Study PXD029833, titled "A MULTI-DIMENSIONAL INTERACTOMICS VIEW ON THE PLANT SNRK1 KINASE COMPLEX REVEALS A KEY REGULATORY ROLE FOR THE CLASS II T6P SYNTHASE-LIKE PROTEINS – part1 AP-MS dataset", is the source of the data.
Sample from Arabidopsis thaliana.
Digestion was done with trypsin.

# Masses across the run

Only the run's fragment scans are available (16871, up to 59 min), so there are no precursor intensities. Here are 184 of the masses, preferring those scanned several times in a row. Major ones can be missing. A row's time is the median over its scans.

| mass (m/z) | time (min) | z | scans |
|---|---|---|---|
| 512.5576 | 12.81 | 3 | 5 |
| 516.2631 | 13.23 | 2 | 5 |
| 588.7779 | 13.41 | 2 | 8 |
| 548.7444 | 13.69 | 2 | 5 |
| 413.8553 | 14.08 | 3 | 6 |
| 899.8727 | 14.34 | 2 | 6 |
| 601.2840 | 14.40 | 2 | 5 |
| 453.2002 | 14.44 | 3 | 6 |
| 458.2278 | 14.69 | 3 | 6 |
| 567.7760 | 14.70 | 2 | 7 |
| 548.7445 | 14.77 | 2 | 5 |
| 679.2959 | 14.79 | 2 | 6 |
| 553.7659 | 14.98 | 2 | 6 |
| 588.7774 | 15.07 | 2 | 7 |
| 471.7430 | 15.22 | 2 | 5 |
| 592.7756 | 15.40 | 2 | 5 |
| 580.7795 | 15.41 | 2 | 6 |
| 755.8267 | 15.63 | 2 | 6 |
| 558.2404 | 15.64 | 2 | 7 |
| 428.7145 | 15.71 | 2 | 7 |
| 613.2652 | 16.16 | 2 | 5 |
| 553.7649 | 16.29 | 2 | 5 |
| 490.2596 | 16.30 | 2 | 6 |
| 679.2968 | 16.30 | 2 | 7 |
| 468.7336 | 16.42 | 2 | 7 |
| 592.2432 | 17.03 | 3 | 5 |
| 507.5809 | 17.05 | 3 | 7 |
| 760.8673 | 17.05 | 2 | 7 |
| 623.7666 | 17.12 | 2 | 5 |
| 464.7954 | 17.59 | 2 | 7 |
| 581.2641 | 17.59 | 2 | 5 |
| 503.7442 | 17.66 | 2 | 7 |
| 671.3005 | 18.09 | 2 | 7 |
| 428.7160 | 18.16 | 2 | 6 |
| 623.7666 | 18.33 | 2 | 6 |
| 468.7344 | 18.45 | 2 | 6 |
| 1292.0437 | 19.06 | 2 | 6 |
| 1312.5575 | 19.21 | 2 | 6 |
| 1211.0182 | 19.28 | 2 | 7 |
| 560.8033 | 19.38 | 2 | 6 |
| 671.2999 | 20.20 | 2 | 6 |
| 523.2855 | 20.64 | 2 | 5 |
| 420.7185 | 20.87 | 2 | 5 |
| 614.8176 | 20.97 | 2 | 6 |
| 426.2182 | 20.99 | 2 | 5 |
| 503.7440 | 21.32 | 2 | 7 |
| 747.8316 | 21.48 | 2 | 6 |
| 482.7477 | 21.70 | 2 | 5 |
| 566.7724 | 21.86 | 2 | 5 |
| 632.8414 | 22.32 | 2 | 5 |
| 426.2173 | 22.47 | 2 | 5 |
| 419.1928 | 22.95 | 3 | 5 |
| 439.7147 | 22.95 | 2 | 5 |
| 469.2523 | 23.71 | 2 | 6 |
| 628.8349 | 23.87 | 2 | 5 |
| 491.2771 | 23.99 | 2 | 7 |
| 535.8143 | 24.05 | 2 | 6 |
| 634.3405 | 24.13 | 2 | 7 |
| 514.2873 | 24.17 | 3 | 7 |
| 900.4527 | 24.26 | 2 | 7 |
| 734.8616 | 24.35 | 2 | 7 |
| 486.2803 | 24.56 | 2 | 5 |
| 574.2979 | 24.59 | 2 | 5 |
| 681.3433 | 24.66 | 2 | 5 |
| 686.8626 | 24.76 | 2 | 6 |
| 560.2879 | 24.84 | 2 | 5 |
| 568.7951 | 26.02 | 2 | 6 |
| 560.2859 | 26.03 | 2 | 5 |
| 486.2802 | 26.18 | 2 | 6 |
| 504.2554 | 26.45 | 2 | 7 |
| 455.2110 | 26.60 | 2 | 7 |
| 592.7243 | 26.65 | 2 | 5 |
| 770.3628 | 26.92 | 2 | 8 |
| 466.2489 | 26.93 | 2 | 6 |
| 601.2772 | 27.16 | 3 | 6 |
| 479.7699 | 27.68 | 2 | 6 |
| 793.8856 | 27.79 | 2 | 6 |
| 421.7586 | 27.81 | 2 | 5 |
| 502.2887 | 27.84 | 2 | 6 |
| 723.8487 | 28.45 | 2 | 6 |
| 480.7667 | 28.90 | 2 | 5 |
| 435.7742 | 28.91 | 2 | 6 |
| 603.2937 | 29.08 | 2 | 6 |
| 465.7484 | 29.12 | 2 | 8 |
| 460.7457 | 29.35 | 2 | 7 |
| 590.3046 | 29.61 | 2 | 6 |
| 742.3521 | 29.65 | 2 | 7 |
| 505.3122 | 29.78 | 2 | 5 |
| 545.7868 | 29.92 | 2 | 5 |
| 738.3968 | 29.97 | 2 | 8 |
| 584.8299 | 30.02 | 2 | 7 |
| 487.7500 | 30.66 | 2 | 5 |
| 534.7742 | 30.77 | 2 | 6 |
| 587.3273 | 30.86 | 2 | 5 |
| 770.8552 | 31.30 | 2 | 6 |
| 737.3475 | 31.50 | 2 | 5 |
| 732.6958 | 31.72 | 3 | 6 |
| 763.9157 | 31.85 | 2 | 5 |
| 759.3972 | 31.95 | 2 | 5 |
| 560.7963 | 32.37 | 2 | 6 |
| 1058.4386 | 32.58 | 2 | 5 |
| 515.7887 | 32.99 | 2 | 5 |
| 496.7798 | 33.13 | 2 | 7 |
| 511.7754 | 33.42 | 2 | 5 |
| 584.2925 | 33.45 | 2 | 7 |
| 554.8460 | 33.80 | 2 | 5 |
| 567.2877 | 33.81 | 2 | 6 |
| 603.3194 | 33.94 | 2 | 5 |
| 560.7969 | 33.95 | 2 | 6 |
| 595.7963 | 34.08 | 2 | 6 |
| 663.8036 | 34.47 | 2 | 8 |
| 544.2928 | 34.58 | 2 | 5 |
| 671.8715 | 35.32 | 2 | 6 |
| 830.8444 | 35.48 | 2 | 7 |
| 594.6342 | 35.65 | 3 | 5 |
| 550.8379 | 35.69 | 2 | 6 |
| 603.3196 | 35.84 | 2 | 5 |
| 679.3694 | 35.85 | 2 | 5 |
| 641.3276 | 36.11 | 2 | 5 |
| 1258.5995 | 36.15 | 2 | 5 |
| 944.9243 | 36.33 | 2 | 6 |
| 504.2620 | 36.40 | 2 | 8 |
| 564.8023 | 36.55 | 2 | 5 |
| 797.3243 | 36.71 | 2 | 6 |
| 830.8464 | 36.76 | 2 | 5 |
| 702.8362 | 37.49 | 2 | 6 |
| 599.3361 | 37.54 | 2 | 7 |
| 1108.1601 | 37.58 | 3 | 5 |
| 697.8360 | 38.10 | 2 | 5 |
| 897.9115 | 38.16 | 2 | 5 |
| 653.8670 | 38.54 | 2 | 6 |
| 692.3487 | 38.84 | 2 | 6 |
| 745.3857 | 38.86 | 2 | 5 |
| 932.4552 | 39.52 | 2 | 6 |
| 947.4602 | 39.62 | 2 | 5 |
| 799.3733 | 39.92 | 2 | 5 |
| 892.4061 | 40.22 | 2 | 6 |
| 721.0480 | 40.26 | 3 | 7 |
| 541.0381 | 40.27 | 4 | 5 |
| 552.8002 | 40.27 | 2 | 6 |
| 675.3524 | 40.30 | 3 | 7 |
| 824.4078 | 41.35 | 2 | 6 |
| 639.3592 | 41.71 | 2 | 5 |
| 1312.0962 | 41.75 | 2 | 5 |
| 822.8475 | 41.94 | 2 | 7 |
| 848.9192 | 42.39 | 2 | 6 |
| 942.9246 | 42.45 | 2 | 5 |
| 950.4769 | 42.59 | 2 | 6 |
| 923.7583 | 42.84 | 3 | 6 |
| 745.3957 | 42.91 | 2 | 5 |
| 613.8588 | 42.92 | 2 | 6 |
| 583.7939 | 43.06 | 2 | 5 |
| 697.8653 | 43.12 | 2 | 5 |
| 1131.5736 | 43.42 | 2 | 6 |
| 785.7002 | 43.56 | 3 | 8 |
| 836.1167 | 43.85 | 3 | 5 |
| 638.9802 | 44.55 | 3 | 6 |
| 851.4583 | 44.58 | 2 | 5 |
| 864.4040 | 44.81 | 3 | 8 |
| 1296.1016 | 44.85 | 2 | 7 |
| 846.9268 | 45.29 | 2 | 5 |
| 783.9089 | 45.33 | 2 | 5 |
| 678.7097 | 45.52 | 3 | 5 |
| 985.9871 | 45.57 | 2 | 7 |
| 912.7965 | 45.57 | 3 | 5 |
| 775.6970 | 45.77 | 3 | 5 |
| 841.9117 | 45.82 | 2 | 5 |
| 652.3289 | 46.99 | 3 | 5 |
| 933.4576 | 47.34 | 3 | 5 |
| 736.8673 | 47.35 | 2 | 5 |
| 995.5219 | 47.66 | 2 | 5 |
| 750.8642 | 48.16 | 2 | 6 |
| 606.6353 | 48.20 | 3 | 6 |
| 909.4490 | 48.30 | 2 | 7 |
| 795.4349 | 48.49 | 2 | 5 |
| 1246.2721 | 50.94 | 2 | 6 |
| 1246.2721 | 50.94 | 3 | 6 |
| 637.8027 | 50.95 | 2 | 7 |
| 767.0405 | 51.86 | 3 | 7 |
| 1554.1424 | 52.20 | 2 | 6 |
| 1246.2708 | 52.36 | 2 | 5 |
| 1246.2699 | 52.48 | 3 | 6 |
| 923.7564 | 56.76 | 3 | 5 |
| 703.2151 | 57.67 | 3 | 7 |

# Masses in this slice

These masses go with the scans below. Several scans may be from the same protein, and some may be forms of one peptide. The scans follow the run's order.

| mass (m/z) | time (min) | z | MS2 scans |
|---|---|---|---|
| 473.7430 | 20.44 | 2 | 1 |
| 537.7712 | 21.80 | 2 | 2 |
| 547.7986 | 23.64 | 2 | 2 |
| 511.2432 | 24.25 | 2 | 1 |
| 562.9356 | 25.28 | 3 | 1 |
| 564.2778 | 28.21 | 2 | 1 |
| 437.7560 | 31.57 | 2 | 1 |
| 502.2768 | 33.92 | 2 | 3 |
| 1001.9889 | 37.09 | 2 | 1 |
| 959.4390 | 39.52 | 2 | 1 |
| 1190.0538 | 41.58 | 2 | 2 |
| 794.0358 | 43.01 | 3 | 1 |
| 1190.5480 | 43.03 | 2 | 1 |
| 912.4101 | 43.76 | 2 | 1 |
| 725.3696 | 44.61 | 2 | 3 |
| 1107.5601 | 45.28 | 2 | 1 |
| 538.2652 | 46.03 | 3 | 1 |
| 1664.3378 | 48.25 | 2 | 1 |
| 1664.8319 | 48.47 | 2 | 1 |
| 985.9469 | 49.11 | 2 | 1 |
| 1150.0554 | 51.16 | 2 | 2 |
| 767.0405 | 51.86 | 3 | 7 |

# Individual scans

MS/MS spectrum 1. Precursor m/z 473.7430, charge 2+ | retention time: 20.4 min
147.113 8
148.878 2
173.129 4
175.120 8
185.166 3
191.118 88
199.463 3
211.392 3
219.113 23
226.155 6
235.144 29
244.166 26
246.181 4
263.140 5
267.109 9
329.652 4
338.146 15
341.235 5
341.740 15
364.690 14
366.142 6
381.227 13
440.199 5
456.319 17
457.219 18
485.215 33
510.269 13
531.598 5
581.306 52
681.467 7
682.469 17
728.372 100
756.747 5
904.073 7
Fragment assignments:
| m/z | ion |
|---|---|
| 147.11 | y1 +K |
| 244.17 | y2 +P |
| 381.23 | y3 +H |
| 510.27 | y4 +E |
| 581.31 | y5 +A |
| 728.37 | y6 +F |
| 364.69 | y6^2 |
| 219.11 | b2 +AF |
| 226.16 | y2-18 |
| 191.12 | a2 |
| 267.11 | int(EH) |
| 338.15 | int(AEH) |
| 485.22 | int(FAEH) |
Peptide: AFFAEHPK
Confidence in the match: firm, 99%
From: Serine carboxypeptidase-like 49 (SCPL49, P32826)

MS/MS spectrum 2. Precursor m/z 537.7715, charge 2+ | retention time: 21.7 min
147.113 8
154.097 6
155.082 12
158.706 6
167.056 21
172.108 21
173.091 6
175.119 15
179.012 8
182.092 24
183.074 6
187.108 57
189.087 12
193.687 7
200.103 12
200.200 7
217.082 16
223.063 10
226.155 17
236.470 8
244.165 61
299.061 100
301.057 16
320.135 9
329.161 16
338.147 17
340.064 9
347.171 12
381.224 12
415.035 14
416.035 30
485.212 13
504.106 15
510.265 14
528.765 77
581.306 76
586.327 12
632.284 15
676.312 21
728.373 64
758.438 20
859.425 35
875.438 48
Against scan 1, this peptide measures about 128.06 Da heavier. Shared peaks include that scan's y1, y2, y3, y4, y5 and y6. Shifted by that mass: scan 1's b2 to 347.17 (b3 here).
Fragment assignments:
| m/z | ion |
|---|---|
| 147.11 | y1 +K |
| 244.17 | y2 +P |
| 381.22 | y3 +H |
| 510.27 | y4 +E |
| 581.31 | y5 +A |
| 728.37 | y6 +F |
| 875.44 | y7 +F |
| 200.10 | b2 +QA |
| 347.17 | b3 +F |
| 226.16 | y2-18 |
| 182.09 | b2-18 |
| 183.07 | b2-17 |
| 329.16 | b3-18 |
| 676.31 | b6-18 |
| 172.11 | a2 |
| 528.77 | p-18^2 |
| 320.14 | int(AEH-18) |
| 338.15 | int(AEH) |
| 485.21 | int(FAEH) |
Peptide: QAFFAEHPK
Confidence in the match: firm, 99%
From: Serine carboxypeptidase-like 49 (SCPL49, P32826)

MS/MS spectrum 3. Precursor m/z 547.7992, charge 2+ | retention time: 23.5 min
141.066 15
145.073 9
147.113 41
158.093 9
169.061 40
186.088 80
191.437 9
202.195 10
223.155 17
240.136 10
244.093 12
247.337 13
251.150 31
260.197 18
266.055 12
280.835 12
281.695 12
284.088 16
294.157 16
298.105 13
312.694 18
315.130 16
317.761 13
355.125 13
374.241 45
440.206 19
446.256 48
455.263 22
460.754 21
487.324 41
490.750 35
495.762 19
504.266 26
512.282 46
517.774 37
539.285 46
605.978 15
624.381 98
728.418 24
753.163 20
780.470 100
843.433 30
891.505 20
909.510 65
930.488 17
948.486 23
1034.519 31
Fragment assignments:
| m/z | ion |
|---|---|
| 147.11 | y1 +K |
| 260.20 | y2 +L |
| 374.24 | y3 +N |
| 487.32 | y4 +I |
| 624.38 | y5 +H |
| 312.69 | y5^2 |
| 780.47 | y7 +GV |
| 909.51 | y8 +E |
| 455.26 | y8^2 |
| 512.28 | y9^2 +N |
| 186.09 | b2 +AN |
| 315.13 | b3 +E |
| 948.49 | b9 |
| 891.51 | y8-18 |
| 446.26 | y8-18^2 |
| 169.06 | b2-17 |
| 298.11 | b3-17 |
| 355.13 | b4-17 |
| 930.49 | b9-18 |
| 158.09 | a2 |
| 539.29 | p-17^2 |
| 223.16 | int(HI-28) |
| 244.09 | int(NE) |
| 251.15 | int(HI) |
| 294.16 | int(GVH) |
Peptide: ANEGVHINLK
Confidence in the match: firm, 99%
From: Serine carboxypeptidase-like 49 (SCPL49, P32826)

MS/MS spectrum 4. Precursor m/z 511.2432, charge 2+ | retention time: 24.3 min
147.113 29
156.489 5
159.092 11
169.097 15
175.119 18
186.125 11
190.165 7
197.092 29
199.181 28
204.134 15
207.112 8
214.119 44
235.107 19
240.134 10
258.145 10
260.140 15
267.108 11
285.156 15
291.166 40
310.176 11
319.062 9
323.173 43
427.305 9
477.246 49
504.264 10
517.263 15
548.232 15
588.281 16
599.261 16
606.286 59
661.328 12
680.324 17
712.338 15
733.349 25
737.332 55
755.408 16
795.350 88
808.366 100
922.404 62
Fragment assignments:
| m/z | ion |
|---|---|
| 147.11 | y1 +K |
| 204.13 | y2 +G |
| 291.17 | y3 +S |
| 477.25 | y4 +W |
| 606.29 | y5 +E |
| 737.33 | y6 +M |
| 808.37 | y7 +A |
| 922.40 | y8 +N |
| 214.12 | b2 +VN |
| 285.16 | b3 +A |
| 588.28 | y5-18 |
| 197.09 | b2-17 |
| 186.13 | a2 |
| 159.09 | imm W |
Peptide: VNAMEWSGK
Confidence in the match: firm, 99%
From: Serine carboxypeptidase-like 49 (SCPL49, P32826)

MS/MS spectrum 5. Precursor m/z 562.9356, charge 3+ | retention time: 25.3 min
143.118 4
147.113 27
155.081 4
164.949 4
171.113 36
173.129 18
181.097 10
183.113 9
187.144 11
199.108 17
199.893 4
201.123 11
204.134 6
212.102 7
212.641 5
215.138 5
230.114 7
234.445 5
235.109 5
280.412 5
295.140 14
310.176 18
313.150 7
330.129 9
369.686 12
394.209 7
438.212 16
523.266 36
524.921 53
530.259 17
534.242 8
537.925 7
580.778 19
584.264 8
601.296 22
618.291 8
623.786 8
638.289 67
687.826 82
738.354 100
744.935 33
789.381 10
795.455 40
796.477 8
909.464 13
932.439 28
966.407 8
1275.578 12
Fragment assignments:
| m/z | ion |
|---|---|
| 147.11 | y1 +K |
| 310.18 | y2 +Y |
| 530.26 | y4 +GY |
| 601.30 | y5 +A |
| 738.35 | y6 +H |
| 369.69 | y6^2 |
| 438.21 | y7^2 +H |
| 932.44 | y8 +G |
| 523.27 | y9^2 +L |
| 580.78 | y10^2 +D |
| 1275.58 | y11 +D |
| 638.29 | y11^2 |
| 687.83 | y12^2 +V |
| 524.92 | y14^3 +PT |
| 212.10 | b3 +GGP |
| 313.15 | b4 +T |
| 584.26 | y5-17 |
| 295.14 | b4-18 |
| 394.21 | b5-18 |
| 143.12 | int(LG-28) |
| 155.08 | int(GP) |
| 171.11 | int(LG) |
| 173.13 | int(TV-28) |
| 181.10 | int(PT-18) |
| 183.11 | int(TV-18) |
| 199.11 | int(PT) |
| 201.12 | int(TV) |
| 330.13 | int(VDD) |
Peptide: GGPTVDDLGHHAGYYK
Confidence in the match: firm, 99%
From: Serine carboxypeptidase-like 49 (SCPL49, P32826)

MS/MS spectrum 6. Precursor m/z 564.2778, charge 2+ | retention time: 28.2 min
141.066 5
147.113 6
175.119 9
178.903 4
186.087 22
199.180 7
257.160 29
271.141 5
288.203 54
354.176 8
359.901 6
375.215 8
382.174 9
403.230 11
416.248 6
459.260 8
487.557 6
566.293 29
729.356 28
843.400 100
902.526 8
Fragment assignments:
| m/z | ion |
|---|---|
| 175.12 | y1 +R |
| 288.20 | y2 +I |
| 403.23 | y3 +D |
| 566.29 | y4 +Y |
| 729.36 | y5 +Y |
| 843.40 | y6 +N |
| 186.09 | b3 +AGG |
| 382.17 | b5-17 |
| 271.14 | int(GVN) |
Peptide: AGGVNYYDIR
Confidence in the match: firm, 99%
From: Serine carboxypeptidase-like 49 (SCPL49, P32826)

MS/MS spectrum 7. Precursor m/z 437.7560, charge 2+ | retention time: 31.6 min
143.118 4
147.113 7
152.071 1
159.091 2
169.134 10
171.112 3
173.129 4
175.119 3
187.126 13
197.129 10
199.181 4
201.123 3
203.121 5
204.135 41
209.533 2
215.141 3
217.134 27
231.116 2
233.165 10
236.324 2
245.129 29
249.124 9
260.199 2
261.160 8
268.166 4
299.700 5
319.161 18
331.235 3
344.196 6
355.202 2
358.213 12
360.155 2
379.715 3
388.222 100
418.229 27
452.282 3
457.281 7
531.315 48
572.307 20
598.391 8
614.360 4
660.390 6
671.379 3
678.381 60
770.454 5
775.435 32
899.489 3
Fragment assignments:
| m/z | ion |
|---|---|
| 147.11 | y1 +K |
| 204.14 | y2 +G |
| 319.16 | y3 +D |
| 418.23 | y4 +V |
| 531.32 | y5 +I |
| 678.38 | y6 +F |
| 775.44 | y7 +P |
| 388.22 | y7^2 |
| 197.13 | b2 +VP |
| 344.20 | b3 +F |
| 457.28 | b4 +I |
| 671.38 | b6 +VD |
| 169.13 | a2 |
| 217.13 | int(PF-28) |
| 233.17 | int(FI-28) |
| 245.13 | int(PF) |
| 261.16 | int(FI) |
| 358.21 | int(PFI) |
| 572.31 | int(PFIVD) |
Peptide: VPFIVDGK
Confidence in the match: firm, 99%
From: Serine carboxypeptidase-like 49 (SCPL49, P32826)

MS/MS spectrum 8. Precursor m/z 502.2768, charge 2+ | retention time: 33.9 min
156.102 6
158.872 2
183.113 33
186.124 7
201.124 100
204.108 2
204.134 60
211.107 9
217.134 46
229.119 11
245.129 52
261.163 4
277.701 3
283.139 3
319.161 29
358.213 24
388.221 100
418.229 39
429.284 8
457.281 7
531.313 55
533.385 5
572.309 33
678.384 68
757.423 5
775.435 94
Compared with scan 7, the neutral mass is about 129.04 Da heavier. The peaks in common include scan 7's y2, y3, y4, y5, y6, y7 and y7^2.
Fragment assignments:
| m/z | ion |
|---|---|
| 204.13 | y2 +GK |
| 319.16 | y3 +D |
| 418.23 | y4 +V |
| 531.31 | y5 +I |
| 678.38 | y6 +F |
| 775.44 | y7 +P |
| 388.22 | y7^2 |
| 229.12 | b2 +EV |
| 186.12 | y2-18 |
| 757.42 | y7-18 |
| 211.11 | b2-18 |
| 201.12 | a2 |
| 217.13 | int(PF-28) |
| 245.13 | int(PF) |
| 358.21 | int(PFI) |
| 457.28 | int(VPFI) |
| 572.31 | int(PFIVD) |
Peptide: EVPFIVDGK
Confidence in the match: firm, 99%
From: Serine carboxypeptidase-like 49 (SCPL49, P32826)

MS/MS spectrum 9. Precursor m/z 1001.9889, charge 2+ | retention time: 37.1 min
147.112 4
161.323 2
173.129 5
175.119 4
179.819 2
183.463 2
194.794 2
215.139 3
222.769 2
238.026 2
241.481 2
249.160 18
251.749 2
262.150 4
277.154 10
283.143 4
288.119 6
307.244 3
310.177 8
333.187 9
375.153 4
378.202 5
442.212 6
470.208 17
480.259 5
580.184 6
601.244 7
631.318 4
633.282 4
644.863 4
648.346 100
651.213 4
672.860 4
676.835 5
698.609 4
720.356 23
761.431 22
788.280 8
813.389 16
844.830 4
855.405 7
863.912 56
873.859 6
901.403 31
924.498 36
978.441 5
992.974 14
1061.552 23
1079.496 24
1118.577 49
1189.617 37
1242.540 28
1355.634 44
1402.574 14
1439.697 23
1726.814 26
Fragment assignments:
| m/z | ion |
|---|---|
| 175.12 | y1 +R |
| 262.15 | y2 +S |
| 333.19 | y3 +A |
| 480.26 | y4 +F |
| 648.35 | y6 +PA |
| 761.43 | y7 +I |
| 924.50 | y8 +Y |
| 1061.55 | y9 +H |
| 1118.58 | y10 +G |
| 1189.62 | y11 +A |
| 676.84 | y12^2 +Y |
| 1439.70 | y13 +S |
| 720.36 | y13^2 |
| 813.39 | y15^2 +GE |
| 1726.81 | y16 +T |
| 863.91 | y16^2 |
| 277.15 | b2 +YI |
| 378.20 | b3 +T |
| 1242.54 | b11 |
| 1355.63 | b12 +I |
| 631.32 | y6-17 |
| 855.41 | y16-17^2 |
| 633.28 | b6-18 |
| 249.16 | a2 |
| 992.97 | p-18^2 |
| 215.14 | int(IT) |
| 288.12 | int(TGE) |
| 375.15 | int(TGES) |
Peptide: YITGESYAGHYIPAFASR
Confidence in the match: firm, 99%
From: Serine carboxypeptidase-like 49 (SCPL49, P32826)

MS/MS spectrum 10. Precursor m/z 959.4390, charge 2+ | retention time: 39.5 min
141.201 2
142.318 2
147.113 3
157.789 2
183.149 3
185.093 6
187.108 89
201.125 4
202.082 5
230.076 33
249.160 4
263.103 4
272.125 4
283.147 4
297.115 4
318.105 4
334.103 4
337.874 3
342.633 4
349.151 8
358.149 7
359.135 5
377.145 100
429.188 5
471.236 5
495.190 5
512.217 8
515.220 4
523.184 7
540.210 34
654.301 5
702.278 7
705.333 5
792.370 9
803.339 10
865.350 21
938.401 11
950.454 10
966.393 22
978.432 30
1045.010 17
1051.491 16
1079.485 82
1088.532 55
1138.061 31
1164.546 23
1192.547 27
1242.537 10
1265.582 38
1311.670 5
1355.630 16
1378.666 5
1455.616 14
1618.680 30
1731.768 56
Fragment assignments:
| m/z | ion |
|---|---|
| 187.11 | y2 +PA |
| 1164.55 | y11 |
| 1265.58 | y12 +T |
| 1378.67 | y13 +I |
| 230.08 | b2 +ND |
| 377.15 | b3 +F |
| 540.21 | b4 +Y |
| 1455.62 | b13 |
| 1618.68 | b14 +Y |
| 1731.77 | b15 +I |
| 359.14 | b3-18 |
| 523.18 | b4-17 |
| 202.08 | a2 |
| 349.15 | a3 |
| 512.22 | a4 |
| 263.10 | int(DF) |
| 358.15 | int(GHY) |
| 429.19 | int(YAGH) |
| 471.24 | int(GHYI) |
Peptide: NDFYITGESYAGHYIPA
Confidence in the match: firm, 99%
From: Serine carboxypeptidase-like 49 (SCPL49, P32826) (or a close relative)

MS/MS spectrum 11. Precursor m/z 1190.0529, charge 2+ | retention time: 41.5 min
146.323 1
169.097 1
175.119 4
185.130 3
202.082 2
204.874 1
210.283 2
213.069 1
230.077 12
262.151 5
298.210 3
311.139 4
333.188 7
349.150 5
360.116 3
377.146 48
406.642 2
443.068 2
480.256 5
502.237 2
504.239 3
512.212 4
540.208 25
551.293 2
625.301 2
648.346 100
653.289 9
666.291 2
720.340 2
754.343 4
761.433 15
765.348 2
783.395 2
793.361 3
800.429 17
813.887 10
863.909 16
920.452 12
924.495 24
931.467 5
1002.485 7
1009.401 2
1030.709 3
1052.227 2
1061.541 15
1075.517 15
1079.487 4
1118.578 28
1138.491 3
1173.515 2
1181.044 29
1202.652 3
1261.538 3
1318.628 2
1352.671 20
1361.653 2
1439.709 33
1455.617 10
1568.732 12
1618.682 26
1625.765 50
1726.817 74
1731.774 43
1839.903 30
Against scan 9, the neutral mass is about 376.13 Da heavier. The peaks in common include that scan's y6, y7, y8, y9, y10, y13, y16 and y16^2. Shifted by that mass: that scan's b2 to 653.29 (b5 here), b3 to 754.34 (b6 here), b11 to 1618.68 (b14 here), b12 to 1731.77 (b15 here).
Fragment assignments:
| m/z | ion |
|---|---|
| 175.12 | y1 +R |
| 262.15 | y2 +S |
| 333.19 | y3 +A |
| 480.26 | y4 +F |
| 551.29 | y5 +A |
| 648.35 | y6 +P |
| 761.43 | y7 +I |
| 924.50 | y8 +Y |
| 1061.54 | y9 +H |
| 1118.58 | y10 +G |
| 1352.67 | y12 +YA |
| 1439.71 | y13 +S |
| 1568.73 | y14 +E |
| 1625.77 | y15 +G |
| 1726.82 | y16 +T |
| 863.91 | y16^2 |
| 1839.90 | y17 +I |
| 920.45 | y17^2 |
| 1075.52 | y19^2 +FY |
| 230.08 | b2 +ND |
| 377.15 | b3 +F |
| 540.21 | b4 +Y |
| 653.29 | b5 +I |
| 754.34 | b6 +T |
| 1261.54 | b11 |
| 1455.62 | b13 +GH |
| 1618.68 | b14 +Y |
| 1731.77 | b15 +I |
| 360.12 | b3-17 |
| 202.08 | a2 |
| 349.15 | a3 |
| 512.21 | a4 |
| 625.30 | a5 |
| 1181.04 | p-18^2 |
| 169.10 | int(PA) |
| 311.14 | int(FY) |
Peptide: NDFYITGESYAGHYIPAFASR
Confidence in the match: firm, 99%
From: Serine carboxypeptidase-like 49 (SCPL49, P32826)

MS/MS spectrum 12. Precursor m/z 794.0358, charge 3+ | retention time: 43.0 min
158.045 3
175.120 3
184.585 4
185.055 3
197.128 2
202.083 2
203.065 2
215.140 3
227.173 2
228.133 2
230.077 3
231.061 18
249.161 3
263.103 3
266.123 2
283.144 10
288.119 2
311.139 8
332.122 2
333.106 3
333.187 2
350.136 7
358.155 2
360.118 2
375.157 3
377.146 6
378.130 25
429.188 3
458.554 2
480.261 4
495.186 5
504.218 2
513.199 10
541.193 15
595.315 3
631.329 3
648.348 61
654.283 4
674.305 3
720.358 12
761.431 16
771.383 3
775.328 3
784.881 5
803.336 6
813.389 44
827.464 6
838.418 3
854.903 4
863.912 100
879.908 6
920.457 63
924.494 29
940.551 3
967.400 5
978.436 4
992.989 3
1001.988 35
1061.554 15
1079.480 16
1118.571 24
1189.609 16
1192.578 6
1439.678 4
Relative to scan 11, this peptide measures about 0.99 Da heavier. Shared peaks include that scan's y4, y6, y7, y8, y9, y10, y16^2 and y17^2. Moved by the same mass: that scan's b4 to 541.19, b5 to 654.28.
Fragment assignments:
| m/z | ion |
|---|---|
| 175.12 | y1 +R |
| 333.19 | y3 +AS |
| 480.26 | y4 +F |
| 648.35 | y6 +PA |
| 761.43 | y7 +I |
| 924.49 | y8 +Y |
| 1061.55 | y9 +H |
| 1118.57 | y10 +G |
| 1189.61 | y11 +A |
| 595.32 | y11^2 |
| 720.36 | y13^2 +SY |
| 784.88 | y14^2 +E |
| 813.39 | y15^2 +G |
| 863.91 | y16^2 +T |
| 920.46 | y17^2 +I |
| 1001.99 | y18^2 +Y |
| 231.06 | b2 +N[Deamidated]D |
| 378.13 | b3 +F |
| 541.19 | b4 +Y |
| 654.28 | b5 +I |
| 854.90 | y16-18^2 |
| 992.99 | y18-18^2 |
| 360.12 | b3-18 |
| 203.07 | a2 |
| 350.14 | a3 |
| 513.20 | a4 |
| 197.13 | int(IT-18) |
| 215.14 | int(IT) |
| 263.10 | int(DF) |
| 266.12 | int(AGH) |
| 283.14 | int(FY-28) |
| 288.12 | int(TGE) |
| 311.14 | int(FY) |
| 429.19 | int(YAGH) |
Peptide: N[Deamidated]DFYITGESYAGHYIPAFASR
Confidence in the match: firm, 98%
From: Serine carboxypeptidase-like 49 (SCPL49, P32826)

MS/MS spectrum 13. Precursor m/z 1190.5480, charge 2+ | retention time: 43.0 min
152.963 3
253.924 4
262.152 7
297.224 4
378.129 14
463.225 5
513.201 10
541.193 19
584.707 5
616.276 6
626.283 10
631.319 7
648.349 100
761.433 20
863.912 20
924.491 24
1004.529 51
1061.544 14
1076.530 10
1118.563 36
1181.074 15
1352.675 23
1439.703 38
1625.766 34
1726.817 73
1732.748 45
Same neutral mass as scan 12, in a different charge state and at about the same time. Recurring here: scan 12's b3, b4, y6, y7, y8, y9, y10 and y16^2.
Fragment assignments:
| m/z | ion |
|---|---|
| 262.15 | y2 +SR |
| 648.35 | y6 |
| 761.43 | y7 +I |
| 924.49 | y8 +Y |
| 1061.54 | y9 +H |
| 1118.56 | y10 +G |
| 1352.68 | y12 +YA |
| 1439.70 | y13 +S |
| 1625.77 | y15 +GE |
| 1726.82 | y16 +T |
| 863.91 | y16^2 |
| 378.13 | b3 +N[Deamidated]DF |
| 541.19 | b4 +Y |
| 1732.75 | b15 |
| 463.23 | y4-17 |
| 631.32 | y6-17 |
| 513.20 | a4 |
Peptide: N[Deamidated]DFYITGESYAGHYIPAFASR
Confidence in the match: good, 95%
From: Serine carboxypeptidase-like 49 (SCPL49, P32826)

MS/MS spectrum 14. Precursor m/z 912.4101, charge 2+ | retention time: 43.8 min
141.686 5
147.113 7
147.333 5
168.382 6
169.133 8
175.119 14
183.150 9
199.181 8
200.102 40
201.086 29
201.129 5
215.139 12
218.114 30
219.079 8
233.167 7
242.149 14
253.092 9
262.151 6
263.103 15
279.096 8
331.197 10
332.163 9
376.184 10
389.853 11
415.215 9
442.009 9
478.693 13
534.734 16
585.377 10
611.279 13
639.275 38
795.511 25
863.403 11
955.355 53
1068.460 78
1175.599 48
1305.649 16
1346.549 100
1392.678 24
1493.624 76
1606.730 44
Fragment assignments:
| m/z | ion |
|---|---|
| 218.11 | y2 +QA |
| 331.20 | y3 +L |
| 253.09 | b2 +HD |
| 639.28 | b6 |
| 1068.46 | b10 |
| 534.73 | b10^2 |
| 1346.55 | b12 +YD |
| 1493.62 | b13 +F |
| 200.10 | y2-18 |
| 201.09 | y2-17 |
| 611.28 | a6 |
| 242.15 | int(LQ) |
| 263.10 | int(DF) |
| 279.10 | int(YD) |
Peptide: HDETGVSNDLYDFLQA
Confidence in the match: good, 90%
From: Serine carboxypeptidase-like 49 (SCPL49, P32826)

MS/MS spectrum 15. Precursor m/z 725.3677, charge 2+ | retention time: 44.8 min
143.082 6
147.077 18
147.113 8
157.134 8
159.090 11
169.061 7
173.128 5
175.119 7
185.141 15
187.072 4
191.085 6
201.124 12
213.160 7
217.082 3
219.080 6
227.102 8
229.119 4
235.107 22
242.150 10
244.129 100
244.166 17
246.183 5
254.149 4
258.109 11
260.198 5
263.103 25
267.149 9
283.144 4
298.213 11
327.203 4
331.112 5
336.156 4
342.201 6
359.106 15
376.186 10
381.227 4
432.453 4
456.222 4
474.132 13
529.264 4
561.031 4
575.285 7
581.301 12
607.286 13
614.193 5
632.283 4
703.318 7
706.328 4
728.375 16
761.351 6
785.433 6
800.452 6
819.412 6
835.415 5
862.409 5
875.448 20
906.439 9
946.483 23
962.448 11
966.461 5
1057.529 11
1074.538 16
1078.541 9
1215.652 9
Compared with scan 2, this peptide measures about 375.19 Da heavier. Recurring here: scan 2's y1, y2, y3, y5, y6 and y7. Shifted by that mass: scan 2's b2 to 575.29 (b5 here).
Fragment assignments:
| m/z | ion |
|---|---|
| 147.11 | y1 +K |
| 244.17 | y2 +P |
| 381.23 | y3 +H |
| 581.30 | y5 +AE |
| 728.38 | y6 +F |
| 875.45 | y7 +F |
| 946.48 | y8 +A |
| 1074.54 | y9 +Q |
| 263.10 | b2 +DF |
| 376.19 | b3 +L |
| 575.29 | b5 +QA |
| 1057.53 | y9-17 |
| 529.26 | y9-17^2 |
| 235.11 | a2 |
Peptide: DFLQAFFAEHPK
Confidence in the match: good, 90%
From: Serine carboxypeptidase-like 49 (SCPL49, P32826)

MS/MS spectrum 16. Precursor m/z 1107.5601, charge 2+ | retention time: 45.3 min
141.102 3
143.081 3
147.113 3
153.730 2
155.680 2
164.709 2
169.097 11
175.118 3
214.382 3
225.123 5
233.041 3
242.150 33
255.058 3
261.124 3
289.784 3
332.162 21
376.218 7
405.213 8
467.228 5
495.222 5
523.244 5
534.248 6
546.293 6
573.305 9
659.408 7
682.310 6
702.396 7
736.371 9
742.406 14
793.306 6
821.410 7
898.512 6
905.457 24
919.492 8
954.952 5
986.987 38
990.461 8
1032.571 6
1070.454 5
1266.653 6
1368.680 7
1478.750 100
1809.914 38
Fragment assignments:
| m/z | ion |
|---|---|
| 147.11 | y1 +K |
| 376.22 | y3 +TQ |
| 659.41 | y6 +GLI |
| 919.49 | y8 +EM |
| 1032.57 | y9 +L |
| 1478.75 | y13 |
| 821.41 | y14^2 +Y |
| 1809.91 | y16 +PA |
| 905.46 | y16^2 |
| 986.99 | y17^2 +Y |
| 242.15 | b2 +LQ |
| 405.21 | b3 +Y |
| 573.31 | b5 +PA |
| 736.37 | b6 +Y |
| 225.12 | b2-17 |
| 141.10 | int(PA-28) |
| 169.10 | int(PA) |
| 261.12 | int(YP) |
| 332.16 | int(YPA) |
| 495.22 | int(YPAY) |
Peptide: LQYPAYPDYALEMGLITQK
Confidence in the match: firm, 99%
From: Serine carboxypeptidase-like 49 (SCPL49, P32826)

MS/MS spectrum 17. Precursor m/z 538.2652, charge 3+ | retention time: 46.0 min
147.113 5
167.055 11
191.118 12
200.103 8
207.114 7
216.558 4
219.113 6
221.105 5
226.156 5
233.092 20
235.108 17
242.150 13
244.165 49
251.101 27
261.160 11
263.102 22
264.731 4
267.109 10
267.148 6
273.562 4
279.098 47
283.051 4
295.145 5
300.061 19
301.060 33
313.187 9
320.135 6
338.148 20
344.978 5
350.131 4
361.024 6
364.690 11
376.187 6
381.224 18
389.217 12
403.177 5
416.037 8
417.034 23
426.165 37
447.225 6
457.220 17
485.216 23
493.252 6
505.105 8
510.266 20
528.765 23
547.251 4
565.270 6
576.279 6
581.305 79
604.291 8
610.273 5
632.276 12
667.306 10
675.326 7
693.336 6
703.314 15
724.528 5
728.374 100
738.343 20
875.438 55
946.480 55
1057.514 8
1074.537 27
Compared with scan 15, this peptide measures about 163.05 Da heavier. Recurring here: scan 15's y1, y2, y3, y5, y6, y7, y8 and y9. Moved by the same mass: scan 15's b2 to 426.17 (b3 here), b5 to 738.34 (b6 here).
Fragment assignments:
| m/z | ion |
|---|---|
| 147.11 | y1 +K |
| 244.17 | y2 +P |
| 381.22 | y3 +H |
| 191.12 | y3^2 |
| 510.27 | y4 +E |
| 581.31 | y5 +A |
| 728.37 | y6 +F |
| 364.69 | y6^2 |
| 875.44 | y7 +F |
| 946.48 | y8 +A |
| 1074.54 | y9 +Q |
| 279.10 | b2 +YD |
| 426.17 | b3 +F |
| 667.31 | b5 +LQ |
| 738.34 | b6 +A |
| 226.16 | y2-18 |
| 1057.51 | y9-17 |
| 528.77 | y9-18^2 |
| 251.10 | a2 |
| 200.10 | int(QA) |
| 219.11 | int(AF) |
| 235.11 | int(DF-28) |
| 242.15 | int(LQ) |
| 261.16 | int(FL) |
| 263.10 | int(DF) |
| 267.11 | int(EH) |
| 267.15 | int(FF-28) |
| 295.15 | int(FF) |
| 313.19 | int(LQA) |
| 320.14 | int(AEH-18) |
| 338.15 | int(AEH) |
| 376.19 | int(DFL) |
| 389.22 | int(FLQ) |
| 485.22 | int(FAEH) |
Peptide: YDFLQAFFAEHPK
Confidence in the match: firm, 99%
From: Serine carboxypeptidase-like 49 (SCPL49, P32826)

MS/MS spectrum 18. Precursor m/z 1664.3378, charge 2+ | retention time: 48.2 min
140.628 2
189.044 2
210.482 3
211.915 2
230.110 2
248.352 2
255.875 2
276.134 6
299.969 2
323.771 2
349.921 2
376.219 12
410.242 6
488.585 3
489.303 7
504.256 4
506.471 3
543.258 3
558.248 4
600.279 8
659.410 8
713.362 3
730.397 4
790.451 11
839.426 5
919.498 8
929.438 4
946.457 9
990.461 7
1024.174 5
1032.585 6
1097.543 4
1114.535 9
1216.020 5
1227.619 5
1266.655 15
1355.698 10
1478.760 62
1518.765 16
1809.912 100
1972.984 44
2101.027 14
Compared with scan 16, this peptide measures about 1113.56 Da heavier. Recurring here: that scan's y3, y6, y8, y9, y13 and y16. Shifted by that mass: scan 16's b2 to 1355.70 (b14 here), b3 to 1518.77 (b15 here).
Fragment assignments:
| m/z | ion |
|---|---|
| 376.22 | y3 +TQK |
| 489.30 | y4 +I |
| 659.41 | y6 +GL |
| 790.45 | y7 +M |
| 919.50 | y8 +E |
| 1032.59 | y9 +L |
| 1266.66 | y11 +YA |
| 1478.76 | y13 +PD |
| 1809.91 | y16 +PAY |
| 1972.98 | y17 +Y |
| 2101.03 | y18 +Q |
| 276.13 | b3 +GFA |
| 730.40 | b8 |
| 946.46 | b10 +TD |
| 1114.54 | b12 +PA |
| 1227.62 | b13 +L |
| 1355.70 | b14 +Q |
| 1518.77 | b15 +Y |
| 543.26 | b6-17 |
| 600.28 | b7-17 |
| 713.36 | b8-17 |
| 929.44 | b10-17 |
| 1097.54 | b12-17 |
| 410.24 | int(PALQ) |
Peptide: GFAIGNGLTDPALQYPAYPDYALEMGLITQK
Confidence in the match: firm, 99%
From: Serine carboxypeptidase-like 49 (SCPL49, P32826)

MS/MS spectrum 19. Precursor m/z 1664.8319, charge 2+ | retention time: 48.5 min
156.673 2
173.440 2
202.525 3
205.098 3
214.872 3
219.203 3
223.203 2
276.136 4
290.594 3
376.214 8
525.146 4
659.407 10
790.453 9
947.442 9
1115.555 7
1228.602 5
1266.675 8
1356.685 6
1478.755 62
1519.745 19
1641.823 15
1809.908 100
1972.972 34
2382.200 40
Compared with scan 18, the neutral mass is about 0.99 Da heavier. Recurring here: that scan's b3, y3, y6, y7, y11, y13, y16 and y17. Shifted by that mass: scan 18's b10 to 947.44, b13 to 1228.60, b14 to 1356.69, b15 to 1519.75.
Fragment assignments:
| m/z | ion |
|---|---|
| 376.21 | y3 +TQK |
| 659.41 | y6 +GLI |
| 790.45 | y7 +M |
| 1266.68 | y11 |
| 1478.76 | y13 +PD |
| 1641.82 | y14 +Y |
| 1809.91 | y16 +PA |
| 1972.97 | y17 +Y |
| 2382.20 | y21 |
| 205.10 | b2 +GF |
| 276.14 | b3 +A |
| 947.44 | b10 |
| 1228.60 | b13 +PAL |
| 1356.69 | b14 +Q |
| 1519.75 | b15 +Y |
Peptide: GFAIGN[Deamidated]GLTDPALQYPAYPDYALEMGLITQK
Confidence in the match: fair, 80%
From: Serine carboxypeptidase-like 49 (SCPL49, P32826), if the peptide is right

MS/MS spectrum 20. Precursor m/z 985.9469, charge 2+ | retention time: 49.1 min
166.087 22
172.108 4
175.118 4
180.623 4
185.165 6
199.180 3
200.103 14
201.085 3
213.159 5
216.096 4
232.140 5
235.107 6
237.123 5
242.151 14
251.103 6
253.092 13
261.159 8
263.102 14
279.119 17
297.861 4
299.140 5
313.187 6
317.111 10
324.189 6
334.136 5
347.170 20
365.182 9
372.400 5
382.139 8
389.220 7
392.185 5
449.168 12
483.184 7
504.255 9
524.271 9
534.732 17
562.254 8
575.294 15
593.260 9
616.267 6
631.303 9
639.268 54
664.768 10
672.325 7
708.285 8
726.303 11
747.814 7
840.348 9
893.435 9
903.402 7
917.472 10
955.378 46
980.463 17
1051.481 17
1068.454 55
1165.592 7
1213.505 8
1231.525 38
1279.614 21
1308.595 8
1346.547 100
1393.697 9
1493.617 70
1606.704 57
Relative to scan 14, the neutral mass is about 147.07 Da heavier. The peaks in common include that scan's b2, b6, b10, b10^2, b12 and b13. Moved by the same mass: scan 14's y2 to 365.18 (y3 here).
Fragment assignments:
| m/z | ion |
|---|---|
| 166.09 | y1 +F |
| 237.12 | y2 +A |
| 365.18 | y3 +Q |
| 253.09 | b2 +HD |
| 382.14 | b3 +E |
| 483.18 | b4 +T |
| 639.27 | b6 +GV |
| 726.30 | b7 +S |
| 840.35 | b8 +N |
| 955.38 | b9 +D |
| 1068.45 | b10 +L |
| 534.73 | b10^2 |
| 1231.53 | b11 +Y |
| 616.27 | b11^2 |
| 1346.55 | b12 +D |
| 1493.62 | b13 +F |
| 1606.70 | b14 +L |
| 903.40 | b16^2 +QA |
| 347.17 | y3-18 |
| 708.29 | b7-18 |
| 1213.51 | b11-18 |
| 664.77 | b12-18^2 |
| 172.11 | int(QA-28) |
| 200.10 | int(QA) |
| 235.11 | int(DF-28) |
| 242.15 | int(LQ) |
| 261.16 | int(FL) |
| 263.10 | int(DF) |
| 313.19 | int(LQA) |
| 317.11 | int(SND) |
| 389.22 | int(FLQ) |
Peptide: HDETGVSNDLYDFLQAF
Confidence in the match: firm, 99%
From: Serine carboxypeptidase-like 49 (SCPL49, P32826)

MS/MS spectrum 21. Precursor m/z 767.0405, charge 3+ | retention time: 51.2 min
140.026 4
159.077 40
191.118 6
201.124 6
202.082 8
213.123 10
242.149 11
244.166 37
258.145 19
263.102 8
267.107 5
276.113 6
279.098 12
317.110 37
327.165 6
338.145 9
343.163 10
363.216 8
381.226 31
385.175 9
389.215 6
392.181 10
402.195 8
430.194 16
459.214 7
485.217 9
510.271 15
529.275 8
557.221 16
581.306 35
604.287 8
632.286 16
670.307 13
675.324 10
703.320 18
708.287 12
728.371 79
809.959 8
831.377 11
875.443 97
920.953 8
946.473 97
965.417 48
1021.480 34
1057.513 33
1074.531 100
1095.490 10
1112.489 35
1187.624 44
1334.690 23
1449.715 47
Relative to scan 17, this peptide measures about 686.33 Da heavier. Shared peaks include that scan's y3, y3^2, y4, y5, y6, y7, y8 and y9. Moved by the same mass: that scan's b2 to 965.42 (b9 here), b3 to 1112.49 (b10 here).
Fragment assignments:
| m/z | ion |
|---|---|
| 244.17 | y2 +PK |
| 381.23 | y3 +H |
| 191.12 | y3^2 |
| 510.27 | y4 +E |
| 581.31 | y5 +A |
| 728.37 | y6 +F |
| 875.44 | y7 +F |
| 946.47 | y8 +A |
| 1074.53 | y9 +Q |
| 1187.62 | y10 +L |
| 1334.69 | y11 +F |
| 1449.72 | y12 +D |
| 920.95 | y15^2 +DLY |
| 1021.48 | y17^2 +SN |
| 159.08 | b2 +TG |
| 258.15 | b3 +V |
| 459.21 | b5 +SN |
| 965.42 | b9 |
| 1112.49 | b10 +F |
| 363.22 | y3-18 |
| 1057.51 | y9-17 |
| 327.17 | b4-18 |
| 557.22 | b6-17 |
| 670.31 | b7-17 |
| 202.08 | int(SN) |
| 242.15 | int(LQ) |
| 263.10 | int(DF) |
| 267.11 | int(EH) |
| 279.10 | int(YD) |
| 317.11 | int(SND) |
| 338.15 | int(AEH) |
| 343.16 | int(NDL) |
| 389.22 | int(FLQ) |
| 392.18 | int(DLY) |
| 430.19 | int(SNDL) |
| 485.22 | int(FAEH) |
Peptide: TGVSNDLYDFLQAFFAEHPK
Confidence in the match: firm, 99%
From: Serine carboxypeptidase-like 49 (SCPL49, P32826)

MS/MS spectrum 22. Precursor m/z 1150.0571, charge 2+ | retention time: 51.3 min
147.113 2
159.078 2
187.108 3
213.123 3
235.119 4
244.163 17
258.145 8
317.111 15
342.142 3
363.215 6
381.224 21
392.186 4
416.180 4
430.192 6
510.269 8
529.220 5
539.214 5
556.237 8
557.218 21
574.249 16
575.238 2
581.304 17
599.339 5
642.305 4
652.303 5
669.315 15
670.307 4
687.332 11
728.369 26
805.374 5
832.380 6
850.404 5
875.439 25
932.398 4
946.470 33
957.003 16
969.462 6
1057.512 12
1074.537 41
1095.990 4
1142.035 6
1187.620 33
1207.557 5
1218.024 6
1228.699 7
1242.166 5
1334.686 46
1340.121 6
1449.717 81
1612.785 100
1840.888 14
Same neutral mass as scan 21, in a different charge state and at about the same time. The peaks in common include scan 21's y5, y6, y7, y8, y9, y10, y11 and y12.
Fragment assignments:
| m/z | ion |
|---|---|
| 147.11 | y1 +K |
| 244.16 | y2 +P |
| 381.22 | y3 +H |
| 510.27 | y4 +E |
| 581.30 | y5 +A |
| 728.37 | y6 +F |
| 875.44 | y7 +F |
| 946.47 | y8 +A |
| 1074.54 | y9 +Q |
| 1187.62 | y10 +L |
| 1334.69 | y11 +F |
| 1449.72 | y12 +D |
| 1612.79 | y13 +Y |
| 1840.89 | y15 +DL |
| 159.08 | b2 +TG |
| 258.15 | b3 +V |
| 574.25 | b6 +SND |
| 687.33 | b7 +L |
| 850.40 | b8 +Y |
| 363.22 | y3-18 |
| 1057.51 | y9-17 |
| 969.46 | y16-17^2 |
| 556.24 | b6-18 |
| 557.22 | b6-17 |
| 669.32 | b7-18 |
| 670.31 | b7-17 |
| 832.38 | b8-18 |
| 1207.56 | b11-18 |
| 187.11 | int(VS) |
| 235.12 | int(HP) |
| 317.11 | int(SND) |
| 416.18 | int(VSND) |
| 430.19 | int(SNDL) |
Peptide: TGVSNDLYDFLQAFFAEHPK
Confidence in the match: firm, 99%
From: Serine carboxypeptidase-like 49 (SCPL49, P32826)

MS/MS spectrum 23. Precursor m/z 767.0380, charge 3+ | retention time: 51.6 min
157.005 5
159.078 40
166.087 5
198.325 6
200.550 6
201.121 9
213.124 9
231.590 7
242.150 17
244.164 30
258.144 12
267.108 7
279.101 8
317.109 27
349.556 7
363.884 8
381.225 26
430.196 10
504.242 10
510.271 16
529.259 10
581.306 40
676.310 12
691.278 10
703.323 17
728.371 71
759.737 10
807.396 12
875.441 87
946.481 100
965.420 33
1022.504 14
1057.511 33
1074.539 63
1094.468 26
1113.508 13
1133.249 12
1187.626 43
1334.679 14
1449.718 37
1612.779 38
Same neutral mass as scan 22, in a different charge state and at about the same time. Recurring here: scan 22's y6, y7, y8, y9, y10, y11, y12 and y13.
Fragment assignments:
| m/z | ion |
|---|---|
| 244.16 | y2 +PK |
| 381.23 | y3 +H |
| 510.27 | y4 +E |
| 581.31 | y5 +A |
| 728.37 | y6 +F |
| 875.44 | y7 +F |
| 946.48 | y8 +A |
| 1074.54 | y9 +Q |
| 1187.63 | y10 +L |
| 1334.68 | y11 +F |
| 1449.72 | y12 +D |
| 1612.78 | y13 +Y |
| 159.08 | b2 +TG |
| 258.14 | b3 +V |
| 965.42 | b9 |
| 1057.51 | y9-17 |
| 529.26 | y9-17^2 |
| 1094.47 | b10-18 |
| 242.15 | int(LQ) |
| 267.11 | int(EH) |
| 317.11 | int(SND) |
| 430.20 | int(SNDL) |
Peptide: TGVSNDLYDFLQAFFAEHPK
Confidence in the match: firm, 99%
From: Serine carboxypeptidase-like 49 (SCPL49, P32826)

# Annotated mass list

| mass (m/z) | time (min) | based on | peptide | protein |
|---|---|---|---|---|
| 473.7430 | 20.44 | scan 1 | AFFAEHPK | SCPL49 |
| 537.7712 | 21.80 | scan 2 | QAFFAEHPK | SCPL49 |
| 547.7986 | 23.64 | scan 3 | ANEGVHINLK | SCPL49 |
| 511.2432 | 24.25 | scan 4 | VNAMEWSGK | SCPL49 |
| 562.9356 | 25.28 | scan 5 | GGPTVDDLGHHAGYYK | SCPL49 |
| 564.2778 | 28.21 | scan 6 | AGGVNYYDIR | SCPL49 |
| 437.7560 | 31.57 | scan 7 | VPFIVDGK | SCPL49 |
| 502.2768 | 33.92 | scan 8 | EVPFIVDGK | SCPL49 |
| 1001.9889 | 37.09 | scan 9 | YITGESYAGHYIPAFASR | SCPL49 |
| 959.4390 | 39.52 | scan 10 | NDFYITGESYAGHYIPA | SCPL49 (or a close relative) |
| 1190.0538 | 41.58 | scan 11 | NDFYITGESYAGHYIPAFASR | SCPL49 |
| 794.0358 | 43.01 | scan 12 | N[Deamidated]DFYITGESYAGHYIPAFASR | SCPL49 |
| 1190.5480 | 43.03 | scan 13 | N[Deamidated]DFYITGESYAGHYIPAFASR | SCPL49 |
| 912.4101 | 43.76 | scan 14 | HDETGVSNDLYDFLQA | SCPL49 |
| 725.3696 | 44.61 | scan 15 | DFLQAFFAEHPK | SCPL49 |
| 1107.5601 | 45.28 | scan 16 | LQYPAYPDYALEMGLITQK | SCPL49 |
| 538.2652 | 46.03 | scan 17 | YDFLQAFFAEHPK | SCPL49 |
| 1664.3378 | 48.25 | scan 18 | GFAIGNGLTDPALQYPAYPDYALEMGLITQK | SCPL49 |
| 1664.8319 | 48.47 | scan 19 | GFAIGN[Deamidated]GLTDPALQYPAYPDYALEMGLITQK (uncertain) | SCPL49, if the peptide is right |
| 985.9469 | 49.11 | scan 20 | HDETGVSNDLYDFLQAF | SCPL49 |
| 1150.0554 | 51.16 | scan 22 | TGVSNDLYDFLQAFFAEHPK | SCPL49 |
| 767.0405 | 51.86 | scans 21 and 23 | TGVSNDLYDFLQAFFAEHPK | SCPL49 |

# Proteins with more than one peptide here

- Scans 1, 2, 3, 4, 5, 6, 7, 8, 9, 10, 11, 12, 13, 14, 15, 16, 17, 18, 20, 21, 22 and 23: 18 peptides of Serine carboxypeptidase-like 49 (SCPL49, P32826). These scans cover residues 90-105, 195-217, 221-241, 248-288, 333-342, 429-437 and 445-453 of its 516 residues. 1 of the peptides could also come from a close relative. Scan 19 may belong here too.